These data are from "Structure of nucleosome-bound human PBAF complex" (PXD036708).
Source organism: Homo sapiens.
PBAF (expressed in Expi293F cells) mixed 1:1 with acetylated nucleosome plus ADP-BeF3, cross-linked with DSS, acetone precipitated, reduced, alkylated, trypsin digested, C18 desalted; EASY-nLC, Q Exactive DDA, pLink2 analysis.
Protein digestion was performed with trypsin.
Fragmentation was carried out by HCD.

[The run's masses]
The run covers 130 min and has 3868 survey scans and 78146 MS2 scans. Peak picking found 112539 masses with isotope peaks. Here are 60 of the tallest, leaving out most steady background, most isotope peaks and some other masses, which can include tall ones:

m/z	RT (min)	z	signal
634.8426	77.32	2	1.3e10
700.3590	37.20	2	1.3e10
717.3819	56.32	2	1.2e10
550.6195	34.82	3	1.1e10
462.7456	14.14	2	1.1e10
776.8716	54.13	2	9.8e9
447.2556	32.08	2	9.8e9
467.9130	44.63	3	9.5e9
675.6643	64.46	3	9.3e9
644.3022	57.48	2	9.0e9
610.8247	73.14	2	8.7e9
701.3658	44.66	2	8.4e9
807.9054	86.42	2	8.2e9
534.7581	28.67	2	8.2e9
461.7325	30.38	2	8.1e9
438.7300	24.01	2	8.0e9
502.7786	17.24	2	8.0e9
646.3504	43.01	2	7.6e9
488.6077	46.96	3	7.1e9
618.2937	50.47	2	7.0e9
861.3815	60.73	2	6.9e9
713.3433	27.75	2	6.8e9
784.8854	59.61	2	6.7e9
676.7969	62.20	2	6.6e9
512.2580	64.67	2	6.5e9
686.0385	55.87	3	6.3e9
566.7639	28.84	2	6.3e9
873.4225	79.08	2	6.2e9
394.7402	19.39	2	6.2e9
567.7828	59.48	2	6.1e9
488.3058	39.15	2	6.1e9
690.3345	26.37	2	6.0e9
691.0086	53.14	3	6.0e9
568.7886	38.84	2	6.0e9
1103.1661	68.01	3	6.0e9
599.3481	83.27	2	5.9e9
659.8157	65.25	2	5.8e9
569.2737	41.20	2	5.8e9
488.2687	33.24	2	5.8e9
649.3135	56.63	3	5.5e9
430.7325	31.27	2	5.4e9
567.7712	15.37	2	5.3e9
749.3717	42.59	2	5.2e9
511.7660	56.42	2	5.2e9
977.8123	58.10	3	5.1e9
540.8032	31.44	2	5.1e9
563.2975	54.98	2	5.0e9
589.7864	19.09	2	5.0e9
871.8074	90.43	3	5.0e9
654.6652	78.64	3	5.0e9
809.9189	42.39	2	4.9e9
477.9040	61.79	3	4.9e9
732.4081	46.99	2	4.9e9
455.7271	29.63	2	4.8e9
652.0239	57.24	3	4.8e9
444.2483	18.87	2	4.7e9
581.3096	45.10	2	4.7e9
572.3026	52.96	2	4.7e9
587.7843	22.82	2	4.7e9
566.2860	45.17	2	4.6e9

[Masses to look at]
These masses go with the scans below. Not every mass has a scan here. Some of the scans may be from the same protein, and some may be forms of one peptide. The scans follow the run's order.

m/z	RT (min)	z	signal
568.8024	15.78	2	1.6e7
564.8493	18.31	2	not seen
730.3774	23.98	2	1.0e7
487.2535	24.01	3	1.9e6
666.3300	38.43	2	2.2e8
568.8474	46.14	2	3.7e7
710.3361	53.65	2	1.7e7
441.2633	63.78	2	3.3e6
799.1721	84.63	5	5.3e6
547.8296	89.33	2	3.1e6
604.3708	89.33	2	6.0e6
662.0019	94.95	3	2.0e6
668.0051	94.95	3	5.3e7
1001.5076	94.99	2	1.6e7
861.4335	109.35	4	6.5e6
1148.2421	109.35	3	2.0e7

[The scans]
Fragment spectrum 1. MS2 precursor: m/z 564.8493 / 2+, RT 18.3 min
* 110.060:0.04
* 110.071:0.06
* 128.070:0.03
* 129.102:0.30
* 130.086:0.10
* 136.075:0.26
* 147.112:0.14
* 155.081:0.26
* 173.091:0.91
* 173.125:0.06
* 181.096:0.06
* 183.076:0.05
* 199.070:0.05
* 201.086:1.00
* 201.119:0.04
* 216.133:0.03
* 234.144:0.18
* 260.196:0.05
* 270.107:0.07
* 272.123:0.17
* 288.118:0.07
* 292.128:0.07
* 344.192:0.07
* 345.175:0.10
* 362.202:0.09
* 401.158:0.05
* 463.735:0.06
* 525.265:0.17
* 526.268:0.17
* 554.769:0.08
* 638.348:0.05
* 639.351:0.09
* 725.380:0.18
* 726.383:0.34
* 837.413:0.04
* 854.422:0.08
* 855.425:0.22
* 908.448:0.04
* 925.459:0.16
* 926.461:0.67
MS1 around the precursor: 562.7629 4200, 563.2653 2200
Peptide call: KALDKIAEIK (toss-up)
Labelled peaks: 147.112 [y1]; 260.196 [y2]; 129.102 [y1-H2O]; 130.086 [y1-NH3]
Probable second peptide in the scan: AEAESLYQSK [z=2] - 201.086 [b2]; 234.144 [y2]; 272.123 [b3]; 362.202 [y3]; 525.265 [y4]; 638.348 [y5]; 725.380 [y6]; 854.422 [y7]; 925.459 [y8]

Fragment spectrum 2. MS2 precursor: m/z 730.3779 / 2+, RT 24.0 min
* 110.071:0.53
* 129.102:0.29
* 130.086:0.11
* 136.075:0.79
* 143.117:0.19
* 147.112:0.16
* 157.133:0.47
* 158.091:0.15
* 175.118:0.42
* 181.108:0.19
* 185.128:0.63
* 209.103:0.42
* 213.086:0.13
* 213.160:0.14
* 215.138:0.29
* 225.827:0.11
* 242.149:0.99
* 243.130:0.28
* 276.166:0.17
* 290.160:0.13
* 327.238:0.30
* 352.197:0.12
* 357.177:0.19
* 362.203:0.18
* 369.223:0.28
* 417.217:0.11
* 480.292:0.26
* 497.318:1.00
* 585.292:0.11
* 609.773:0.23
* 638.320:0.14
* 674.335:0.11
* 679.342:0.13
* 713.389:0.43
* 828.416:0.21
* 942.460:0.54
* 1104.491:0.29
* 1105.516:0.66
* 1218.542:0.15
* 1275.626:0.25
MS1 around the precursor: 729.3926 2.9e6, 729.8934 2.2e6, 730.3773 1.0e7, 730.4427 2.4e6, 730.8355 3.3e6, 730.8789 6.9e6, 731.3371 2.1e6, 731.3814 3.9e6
Peptide call: IAGLYNDSEPPRK (near certain)
Labelled peaks: 147.112 [y1]; 497.318 [y4]; 713.389 [y6]; 828.416 [y7]; 942.460 [y8]; 1105.516 [y9]; 1275.626 [y11]; 638.320 [y11^2]; 185.128 [b2]; 242.149 [b3]; 129.102 [y1-H2O]; 130.086 [y1-NH3]; 480.292 [y4-NH3]; 157.133 [a2]; 136.075 [Y immonium]

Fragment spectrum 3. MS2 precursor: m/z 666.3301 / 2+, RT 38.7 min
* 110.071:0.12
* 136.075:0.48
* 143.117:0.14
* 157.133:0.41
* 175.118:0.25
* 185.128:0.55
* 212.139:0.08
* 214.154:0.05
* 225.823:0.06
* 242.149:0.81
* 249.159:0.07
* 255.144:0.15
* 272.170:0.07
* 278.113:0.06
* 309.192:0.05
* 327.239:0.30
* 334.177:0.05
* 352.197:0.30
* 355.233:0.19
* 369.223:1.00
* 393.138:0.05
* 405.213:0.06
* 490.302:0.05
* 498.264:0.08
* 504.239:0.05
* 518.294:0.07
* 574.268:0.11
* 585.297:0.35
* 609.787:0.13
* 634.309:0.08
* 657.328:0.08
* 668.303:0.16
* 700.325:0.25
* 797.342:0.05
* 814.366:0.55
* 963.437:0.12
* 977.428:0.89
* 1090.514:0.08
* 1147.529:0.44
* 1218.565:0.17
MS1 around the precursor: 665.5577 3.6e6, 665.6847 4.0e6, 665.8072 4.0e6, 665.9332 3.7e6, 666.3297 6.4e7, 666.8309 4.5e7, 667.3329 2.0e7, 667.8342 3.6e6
Relative to scan 2, this peptide measures about 128.10 Da lighter. The peaks in common include scan 2's b2 and b3. Shifted by that mass: scan 2's y4 to 369.223 (y3 here), y6 to 585.297 (y5 here), y7 to 700.325 (y6 here), y8 to 814.366 (y7 here), y9 to 977.428 (y8 here).
Peptide call: IAGLYNDSEPPR (near certain)
Labelled peaks: 175.118 [y1]; 272.170 [y2]; 369.223 [y3]; 498.264 [y4]; 585.297 [y5]; 700.325 [y6]; 814.366 [y7]; 977.428 [y8]; 1090.514 [y9]; 1147.529 [y10]; 574.268 [y10^2]; 1218.565 [y11]; 609.787 [y11^2]; 185.128 [b2]; 242.149 [b3]; 355.233 [b4]; 518.294 [b5]; 963.437 [b9]; 255.144 [y2-NH3]; 352.197 [y3-NH3]; 797.342 [y7-NH3]; 157.133 [a2]; 214.154 [a3]; 327.239 [a4]; 490.302 [a5]; 657.328 [precursor-H2O^2]; 278.113 [internal-YN]; 334.177 [internal-GLY]; 393.138 [internal-YND]; 405.213 [internal-AGLY]; 136.075 [Y immonium]

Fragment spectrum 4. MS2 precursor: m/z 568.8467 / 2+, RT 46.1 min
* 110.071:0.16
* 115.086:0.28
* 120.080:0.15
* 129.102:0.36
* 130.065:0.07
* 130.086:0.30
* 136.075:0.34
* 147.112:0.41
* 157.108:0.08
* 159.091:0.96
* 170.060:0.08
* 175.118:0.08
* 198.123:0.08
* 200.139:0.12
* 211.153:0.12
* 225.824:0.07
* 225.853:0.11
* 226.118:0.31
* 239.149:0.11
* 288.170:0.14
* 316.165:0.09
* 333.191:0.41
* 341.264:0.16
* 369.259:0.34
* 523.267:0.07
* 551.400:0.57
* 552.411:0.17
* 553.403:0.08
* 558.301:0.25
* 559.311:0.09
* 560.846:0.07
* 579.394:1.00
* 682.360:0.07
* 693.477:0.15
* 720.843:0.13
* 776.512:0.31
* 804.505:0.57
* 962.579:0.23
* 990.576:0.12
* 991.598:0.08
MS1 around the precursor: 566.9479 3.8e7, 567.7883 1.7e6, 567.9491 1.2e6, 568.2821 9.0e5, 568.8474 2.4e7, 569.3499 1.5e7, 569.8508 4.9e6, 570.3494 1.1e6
Peptide call: RVIPLPQWK (near certain)
Labelled peaks: 147.112 [y1]; 333.191 [y2]; 558.301 [y4]; 369.259 [b3]; 579.394 [b5]; 804.505 [b7]; 990.576 [b8]; 129.102 [y1-H2O]; 130.086 [y1-NH3]; 316.165 [y2-NH3]; 239.149 [b2-NH3]; 341.264 [a3]; 551.400 [a5]; 776.512 [a7]; 198.123 [internal-PQ-CO]; 226.118 [internal-PQ]; 159.091 [W immonium]

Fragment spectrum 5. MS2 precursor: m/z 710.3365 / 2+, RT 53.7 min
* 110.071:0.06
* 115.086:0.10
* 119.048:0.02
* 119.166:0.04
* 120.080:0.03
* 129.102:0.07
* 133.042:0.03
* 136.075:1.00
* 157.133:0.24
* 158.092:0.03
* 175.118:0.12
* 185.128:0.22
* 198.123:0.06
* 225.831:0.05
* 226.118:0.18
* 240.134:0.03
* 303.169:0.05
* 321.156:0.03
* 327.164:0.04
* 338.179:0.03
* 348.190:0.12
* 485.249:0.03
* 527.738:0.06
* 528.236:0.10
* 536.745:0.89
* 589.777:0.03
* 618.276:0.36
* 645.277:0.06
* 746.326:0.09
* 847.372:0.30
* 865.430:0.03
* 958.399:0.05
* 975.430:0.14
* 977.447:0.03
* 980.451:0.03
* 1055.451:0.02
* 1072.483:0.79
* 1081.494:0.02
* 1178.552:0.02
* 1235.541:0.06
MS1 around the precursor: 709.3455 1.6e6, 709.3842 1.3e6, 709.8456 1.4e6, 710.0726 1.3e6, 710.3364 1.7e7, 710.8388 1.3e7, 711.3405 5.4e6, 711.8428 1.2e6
Peptide call: ALYPQTTC(cam)FYR (near certain)
Labelled peaks: 175.118 [y1]; 338.179 [y2]; 485.249 [y3]; 645.277 [y4]; 746.326 [y5]; 847.372 [y6]; 975.430 [y7]; 1072.483 [y8]; 536.745 [y8^2]; 1235.541 [y9]; 618.276 [y9^2]; 185.128 [b2]; 348.190 [b3]; 158.092 [y1-NH3]; 321.156 [y2-NH3]; 958.399 [y7-NH3]; 1055.451 [y8-NH3]; 527.738 [y8-H2O^2]; 528.236 [y8-NH3^2]; 157.133 [a2]; 198.123 [internal-PQ-CO]; 226.118 [internal-PQ]; 327.164 [internal-PQT]; 120.080 [F immonium]; 133.042 [C(cam) immonium]; 136.075 [Y immonium]

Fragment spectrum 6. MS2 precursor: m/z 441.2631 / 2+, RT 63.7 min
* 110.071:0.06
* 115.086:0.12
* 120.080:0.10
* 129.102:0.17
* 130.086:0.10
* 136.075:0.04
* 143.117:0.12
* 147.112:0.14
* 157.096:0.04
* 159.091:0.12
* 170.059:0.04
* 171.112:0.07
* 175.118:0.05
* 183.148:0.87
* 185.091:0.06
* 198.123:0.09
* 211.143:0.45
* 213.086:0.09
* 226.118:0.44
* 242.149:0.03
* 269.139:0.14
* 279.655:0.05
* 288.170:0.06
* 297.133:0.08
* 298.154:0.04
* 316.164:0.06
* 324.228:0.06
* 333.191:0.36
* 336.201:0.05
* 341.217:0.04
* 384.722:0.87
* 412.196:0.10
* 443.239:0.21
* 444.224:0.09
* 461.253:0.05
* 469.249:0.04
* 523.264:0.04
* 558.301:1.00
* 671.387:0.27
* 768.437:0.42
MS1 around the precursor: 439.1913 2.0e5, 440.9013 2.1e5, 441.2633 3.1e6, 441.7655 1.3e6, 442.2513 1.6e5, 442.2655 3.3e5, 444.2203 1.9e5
Against scan 4, this peptide measures about 255.17 Da lighter. The peaks in common include that scan's y1, y2 and y4. Moved by the same mass: scan 4's b5 to 324.228 (b3 here).
Peptide call: IPLPQWK (near certain)
Labelled peaks: 147.112 [y1]; 333.191 [y2]; 461.253 [y3]; 558.301 [y4]; 279.655 [y4^2]; 671.387 [y5]; 768.437 [y6]; 384.722 [y6^2]; 211.143 [b2]; 324.228 [b3]; 129.102 [y1-H2O]; 130.086 [y1-NH3]; 316.164 [y2-NH3]; 443.239 [y3-H2O]; 444.224 [y3-NH3]; 183.148 [a2]; 198.123 [internal-PQ-CO]; 226.118 [internal-PQ]; 412.196 [internal-PQW]; 159.091 [W immonium]

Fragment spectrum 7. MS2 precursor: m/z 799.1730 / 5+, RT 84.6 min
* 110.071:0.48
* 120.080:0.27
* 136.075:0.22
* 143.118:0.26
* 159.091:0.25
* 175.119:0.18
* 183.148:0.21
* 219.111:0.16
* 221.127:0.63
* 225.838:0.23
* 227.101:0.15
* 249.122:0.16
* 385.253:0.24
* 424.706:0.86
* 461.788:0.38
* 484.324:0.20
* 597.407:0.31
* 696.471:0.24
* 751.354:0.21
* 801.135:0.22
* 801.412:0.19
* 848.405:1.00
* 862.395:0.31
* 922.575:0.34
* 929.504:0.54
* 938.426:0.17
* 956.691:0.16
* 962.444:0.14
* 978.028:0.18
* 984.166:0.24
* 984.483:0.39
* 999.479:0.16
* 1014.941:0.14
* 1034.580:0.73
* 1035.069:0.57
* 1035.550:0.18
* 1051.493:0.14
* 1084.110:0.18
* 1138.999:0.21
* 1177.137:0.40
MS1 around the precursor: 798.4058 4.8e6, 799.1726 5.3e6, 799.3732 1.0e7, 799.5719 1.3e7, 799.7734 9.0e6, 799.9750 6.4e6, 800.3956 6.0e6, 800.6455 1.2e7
Peptide call: no reliable match

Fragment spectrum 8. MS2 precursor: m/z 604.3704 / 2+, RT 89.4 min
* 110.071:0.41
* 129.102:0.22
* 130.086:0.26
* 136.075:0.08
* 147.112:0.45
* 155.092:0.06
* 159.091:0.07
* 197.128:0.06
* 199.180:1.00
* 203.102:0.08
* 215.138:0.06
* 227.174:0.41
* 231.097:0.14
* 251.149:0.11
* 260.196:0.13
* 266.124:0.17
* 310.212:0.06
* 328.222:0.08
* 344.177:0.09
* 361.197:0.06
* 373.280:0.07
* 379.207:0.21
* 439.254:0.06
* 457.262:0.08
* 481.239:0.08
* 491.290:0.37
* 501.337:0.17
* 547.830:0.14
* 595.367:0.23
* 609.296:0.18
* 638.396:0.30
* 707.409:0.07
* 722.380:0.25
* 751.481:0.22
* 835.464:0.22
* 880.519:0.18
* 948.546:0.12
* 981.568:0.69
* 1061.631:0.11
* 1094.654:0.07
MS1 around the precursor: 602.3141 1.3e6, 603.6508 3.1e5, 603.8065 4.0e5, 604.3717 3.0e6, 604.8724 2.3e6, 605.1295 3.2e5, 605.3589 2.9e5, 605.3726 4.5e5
Peptide call: LLTELHQLIK (near certain)
Labelled peaks: 147.112 [y1]; 260.196 [y2]; 373.280 [y3]; 501.337 [y4]; 638.396 [y5]; 751.481 [y6]; 880.519 [y7]; 981.568 [y8]; 491.290 [y8^2]; 1094.654 [y9]; 547.830 [y9^2]; 227.174 [b2]; 328.222 [b3]; 457.262 [b4]; 707.409 [b6]; 835.464 [b7]; 948.546 [b8]; 1061.631 [b9]; 129.102 [y1-H2O]; 130.086 [y1-NH3]; 310.212 [b3-H2O]; 439.254 [b4-H2O]; 199.180 [a2]; 595.367 [precursor-H2O^2]; 197.128 [internal-LT-H2O]; 203.102 [internal-TE-CO]; 215.138 [internal-LT]; 231.097 [internal-TE]; 251.149 [internal-LH]; 266.124 [internal-HQ]; 379.207 [internal-LHQ]; 481.239 [internal-TELH]; 110.071 [H immonium]

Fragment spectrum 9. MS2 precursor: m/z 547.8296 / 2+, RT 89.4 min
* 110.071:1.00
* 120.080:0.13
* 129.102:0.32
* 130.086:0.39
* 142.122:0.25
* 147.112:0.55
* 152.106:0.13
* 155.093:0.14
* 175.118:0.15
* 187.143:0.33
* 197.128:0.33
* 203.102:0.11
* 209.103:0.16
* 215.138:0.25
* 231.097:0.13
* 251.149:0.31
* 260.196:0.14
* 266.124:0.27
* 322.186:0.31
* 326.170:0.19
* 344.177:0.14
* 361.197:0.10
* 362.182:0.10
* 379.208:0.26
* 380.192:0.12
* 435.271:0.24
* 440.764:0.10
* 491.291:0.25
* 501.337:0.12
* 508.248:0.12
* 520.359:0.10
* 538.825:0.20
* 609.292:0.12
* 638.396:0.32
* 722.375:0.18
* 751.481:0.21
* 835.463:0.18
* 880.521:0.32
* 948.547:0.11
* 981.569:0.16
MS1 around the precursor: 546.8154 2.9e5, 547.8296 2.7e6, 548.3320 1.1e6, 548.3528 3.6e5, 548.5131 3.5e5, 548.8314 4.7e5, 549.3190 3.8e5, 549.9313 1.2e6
Compared with scan 8, this peptide measures about 113.08 Da lighter. The two peak together, so the shorter may have broken off the longer in the ion source. Shared peaks include scan 8's y1, y2, y4, y5, y6, y7, y8 and y8^2. Shifted by that mass: scan 8's b3 to 215.138 (b2 here), b4 to 344.177 (b3 here), b7 to 722.375 (b6 here), b8 to 835.463 (b7 here), b9 to 948.547 (b8 here).
Peptide call: LTELHQLIK (near certain)
Labelled peaks: 147.112 [y1]; 260.196 [y2]; 501.337 [y4]; 638.396 [y5]; 751.481 [y6]; 880.521 [y7]; 440.764 [y7^2]; 981.569 [y8]; 491.291 [y8^2]; 215.138 [b2]; 344.177 [b3]; 722.375 [b6]; 835.463 [b7]; 948.547 [b8]; 129.102 [y1-H2O]; 130.086 [y1-NH3]; 197.128 [b2-H2O]; 326.170 [b3-H2O]; 187.143 [a2]; 538.825 [precursor-H2O^2]; 203.102 [internal-TE-CO]; 231.097 [internal-TE]; 251.149 [internal-LH]; 266.124 [internal-HQ]; 362.182 [internal-ELH-H2O]; 379.208 [internal-LHQ]; 380.192 [internal-ELH]; 508.248 [internal-ELHQ]; 110.071 [H immonium]

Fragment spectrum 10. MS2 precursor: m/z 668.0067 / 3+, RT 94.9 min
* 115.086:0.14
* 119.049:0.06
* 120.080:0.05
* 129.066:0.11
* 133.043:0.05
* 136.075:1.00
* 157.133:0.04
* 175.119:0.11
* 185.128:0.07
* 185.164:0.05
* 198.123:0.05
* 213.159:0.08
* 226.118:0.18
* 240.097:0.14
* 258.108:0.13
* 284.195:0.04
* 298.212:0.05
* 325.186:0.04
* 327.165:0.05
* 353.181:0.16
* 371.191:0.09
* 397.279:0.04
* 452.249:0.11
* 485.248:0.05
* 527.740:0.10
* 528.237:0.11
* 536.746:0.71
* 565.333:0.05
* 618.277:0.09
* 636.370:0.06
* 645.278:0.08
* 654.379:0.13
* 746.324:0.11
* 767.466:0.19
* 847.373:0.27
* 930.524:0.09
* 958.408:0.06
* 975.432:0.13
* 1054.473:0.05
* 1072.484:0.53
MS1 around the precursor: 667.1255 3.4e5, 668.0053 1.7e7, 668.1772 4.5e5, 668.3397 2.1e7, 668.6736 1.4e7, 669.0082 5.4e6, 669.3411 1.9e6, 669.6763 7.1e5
Relative to scan 5, this peptide measures about 582.34 Da heavier. Shared peaks include scan 5's y3, y4, y5, y6, y7, y8, y8^2 and y9^2. Moved by the same mass: scan 5's b2 to 767.466 (b7 here), b3 to 930.524 (b8 here).
Peptide call: EQLVLALYPQTTC(cam)FYR (near certain)
Labelled peaks: 175.119 [y1]; 485.248 [y3]; 645.278 [y4]; 746.324 [y5]; 847.373 [y6]; 975.432 [y7]; 1072.484 [y8]; 536.746 [y8^2]; 618.277 [y9^2]; 258.108 [b2]; 371.191 [b3]; 654.379 [b6]; 767.466 [b7]; 930.524 [b8]; 958.408 [y7-NH3]; 1054.473 [y8-H2O]; 527.740 [y8-H2O^2]; 528.237 [y8-NH3^2]; 240.097 [b2-H2O]; 353.181 [b3-H2O]; 452.249 [b4-H2O]; 565.333 [b5-H2O]; 636.370 [b6-H2O]; 157.133 [internal-LA-CO]; 185.128 [internal-LA]; 185.164 [internal-LV-CO]; 198.123 [internal-PQ-CO]; 213.159 [internal-LV]; 226.118 [internal-PQ]; 284.195 [internal-VLA]; 298.212 [internal-LAL]; 327.165 [internal-PQT]; 397.279 [internal-LVLA]; 120.080 [F immonium]; 133.043 [C(cam) immonium]; 136.075 [Y immonium]

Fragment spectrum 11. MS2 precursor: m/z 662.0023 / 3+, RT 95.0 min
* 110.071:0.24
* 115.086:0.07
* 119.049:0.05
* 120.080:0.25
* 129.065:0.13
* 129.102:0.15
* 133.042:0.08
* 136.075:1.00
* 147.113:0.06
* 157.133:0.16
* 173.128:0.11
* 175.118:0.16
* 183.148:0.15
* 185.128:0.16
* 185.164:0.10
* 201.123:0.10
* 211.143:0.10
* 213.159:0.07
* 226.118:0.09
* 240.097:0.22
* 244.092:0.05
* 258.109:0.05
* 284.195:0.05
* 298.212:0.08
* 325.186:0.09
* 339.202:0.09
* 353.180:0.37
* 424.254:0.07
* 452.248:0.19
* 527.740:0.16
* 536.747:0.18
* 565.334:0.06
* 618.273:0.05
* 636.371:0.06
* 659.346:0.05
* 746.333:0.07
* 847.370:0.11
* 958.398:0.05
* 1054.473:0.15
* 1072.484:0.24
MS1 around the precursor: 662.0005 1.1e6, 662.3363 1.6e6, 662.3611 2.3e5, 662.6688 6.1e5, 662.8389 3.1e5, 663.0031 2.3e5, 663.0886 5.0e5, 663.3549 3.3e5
Compared with scan 10, this peptide measures about 18.01 Da lighter. The peaks in common include scan 10's y1, y5, y6, y8, y8^2 and y9^2. Shifted by that mass: scan 10's b2 to 240.097, b3 to 353.180, b6 to 636.371.
Peptide call: (pyro)-EQLVLALYPQTTC(cam)FYR (likely)
Labelled peaks: 175.118 [y1]; 746.333 [y5]; 847.370 [y6]; 1072.484 [y8]; 536.747 [y8^2]; 618.273 [y9^2]; 240.097 [b2]; 353.180 [b3]; 452.248 [b4]; 565.334 [b5]; 636.371 [b6]; 958.398 [y7-NH3]; 1054.473 [y8-H2O]; 527.740 [y8-H2O^2]; 325.186 [a3]; 424.254 [a4]; 157.133 [internal-LA-CO]; 185.128 [internal-LA]; 185.164 [internal-LV-CO]; 213.159 [internal-LV]; 226.118 [internal-PQ]; 284.195 [internal-VLA]; 298.212 [internal-LAL]; 120.080 [F immonium]; 133.042 [C(cam) immonium]; 136.075 [Y immonium]

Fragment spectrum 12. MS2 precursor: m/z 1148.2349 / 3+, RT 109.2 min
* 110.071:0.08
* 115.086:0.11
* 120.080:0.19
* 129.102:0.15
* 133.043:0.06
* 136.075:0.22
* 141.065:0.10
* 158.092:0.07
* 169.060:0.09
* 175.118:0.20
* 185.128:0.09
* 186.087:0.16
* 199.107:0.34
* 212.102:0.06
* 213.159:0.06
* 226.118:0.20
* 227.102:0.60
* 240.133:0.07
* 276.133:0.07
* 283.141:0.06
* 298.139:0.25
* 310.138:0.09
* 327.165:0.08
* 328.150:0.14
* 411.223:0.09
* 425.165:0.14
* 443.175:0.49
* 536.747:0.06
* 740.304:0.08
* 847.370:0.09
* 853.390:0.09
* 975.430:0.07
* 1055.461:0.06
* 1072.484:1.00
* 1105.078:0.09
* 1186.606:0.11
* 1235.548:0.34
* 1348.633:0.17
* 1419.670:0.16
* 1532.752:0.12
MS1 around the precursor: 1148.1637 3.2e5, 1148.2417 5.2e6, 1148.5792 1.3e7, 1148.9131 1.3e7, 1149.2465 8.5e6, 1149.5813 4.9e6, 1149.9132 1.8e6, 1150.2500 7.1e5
Compared with scan 10, the neutral mass is about 1440.68 Da heavier. Shared peaks include scan 10's y1, y6, y7, y8 and y8^2.
Peptide call: ANPETDPEALFQKEQLVLALYPQTTC(cam)FYR (very likely)
Labelled peaks: 175.118 [y1]; 847.370 [y6]; 975.430 [y7]; 1072.484 [y8]; 536.747 [y8^2]; 1235.548 [y9]; 1348.633 [y10]; 1419.670 [y11]; 1532.752 [y12]; 186.087 [b2]; 283.141 [b3]; 1055.461 [y8-NH3]; 169.060 [b2-NH3]; 158.092 [a2]; 185.128 [internal-AL]; 199.107 [internal-PE-CO]; 212.102 [internal-NP]; 213.159 [internal-LV]; 226.118 [internal-PQ]; 227.102 [internal-PE]; 276.133 [internal-FQ]; 298.139 [internal-PEA]; 310.138 [internal-PET-H2O]; 327.165 [internal-PQT]; 328.150 [internal-PET]; 411.223 [internal-PEAL]; 443.175 [internal-PETD]; 120.080 [F immonium]; 133.043 [C(cam) immonium]; 136.075 [Y immonium]

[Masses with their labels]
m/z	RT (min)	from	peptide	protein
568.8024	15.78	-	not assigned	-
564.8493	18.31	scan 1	KALDKIAEIK (uncertain)	SGF29, if the peptide is right
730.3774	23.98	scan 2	IAGLYNDSEPPRK	SGF29
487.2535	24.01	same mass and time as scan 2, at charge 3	IAGLYNDSEPPRK	SGF29
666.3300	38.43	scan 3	IAGLYNDSEPPR	SGF29
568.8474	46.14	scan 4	RVIPLPQWK	SGF29
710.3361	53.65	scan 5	ALYPQTTC(cam)FYR	SGF29
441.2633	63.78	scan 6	IPLPQWK	SGF29
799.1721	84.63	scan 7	not assigned	-
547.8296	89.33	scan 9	LTELHQLIK	SGF29
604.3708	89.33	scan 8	LLTELHQLIK	SGF29
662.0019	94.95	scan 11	(pyro)-EQLVLALYPQTTC(cam)FYR (uncertain)	SGF29, if the peptide is right
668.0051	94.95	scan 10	EQLVLALYPQTTC(cam)FYR	SGF29
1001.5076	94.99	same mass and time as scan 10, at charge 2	EQLVLALYPQTTC(cam)FYR	SGF29
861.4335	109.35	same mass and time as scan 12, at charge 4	ANPETDPEALFQKEQLVLALYPQTTC(cam)FYR	SGF29
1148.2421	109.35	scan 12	ANPETDPEALFQKEQLVLALYPQTTC(cam)FYR	SGF29

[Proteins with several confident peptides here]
- Scans 2, 3, 4, 5, 6, 8, 9, 10 and 12: 9 peptides of SAGA-associated factor 29 (SGF29, Q96ES7). These scans cover residues 13-22, 100-112 and 209-246 of its 293 residues. Scans 1 and 11 may belong here too.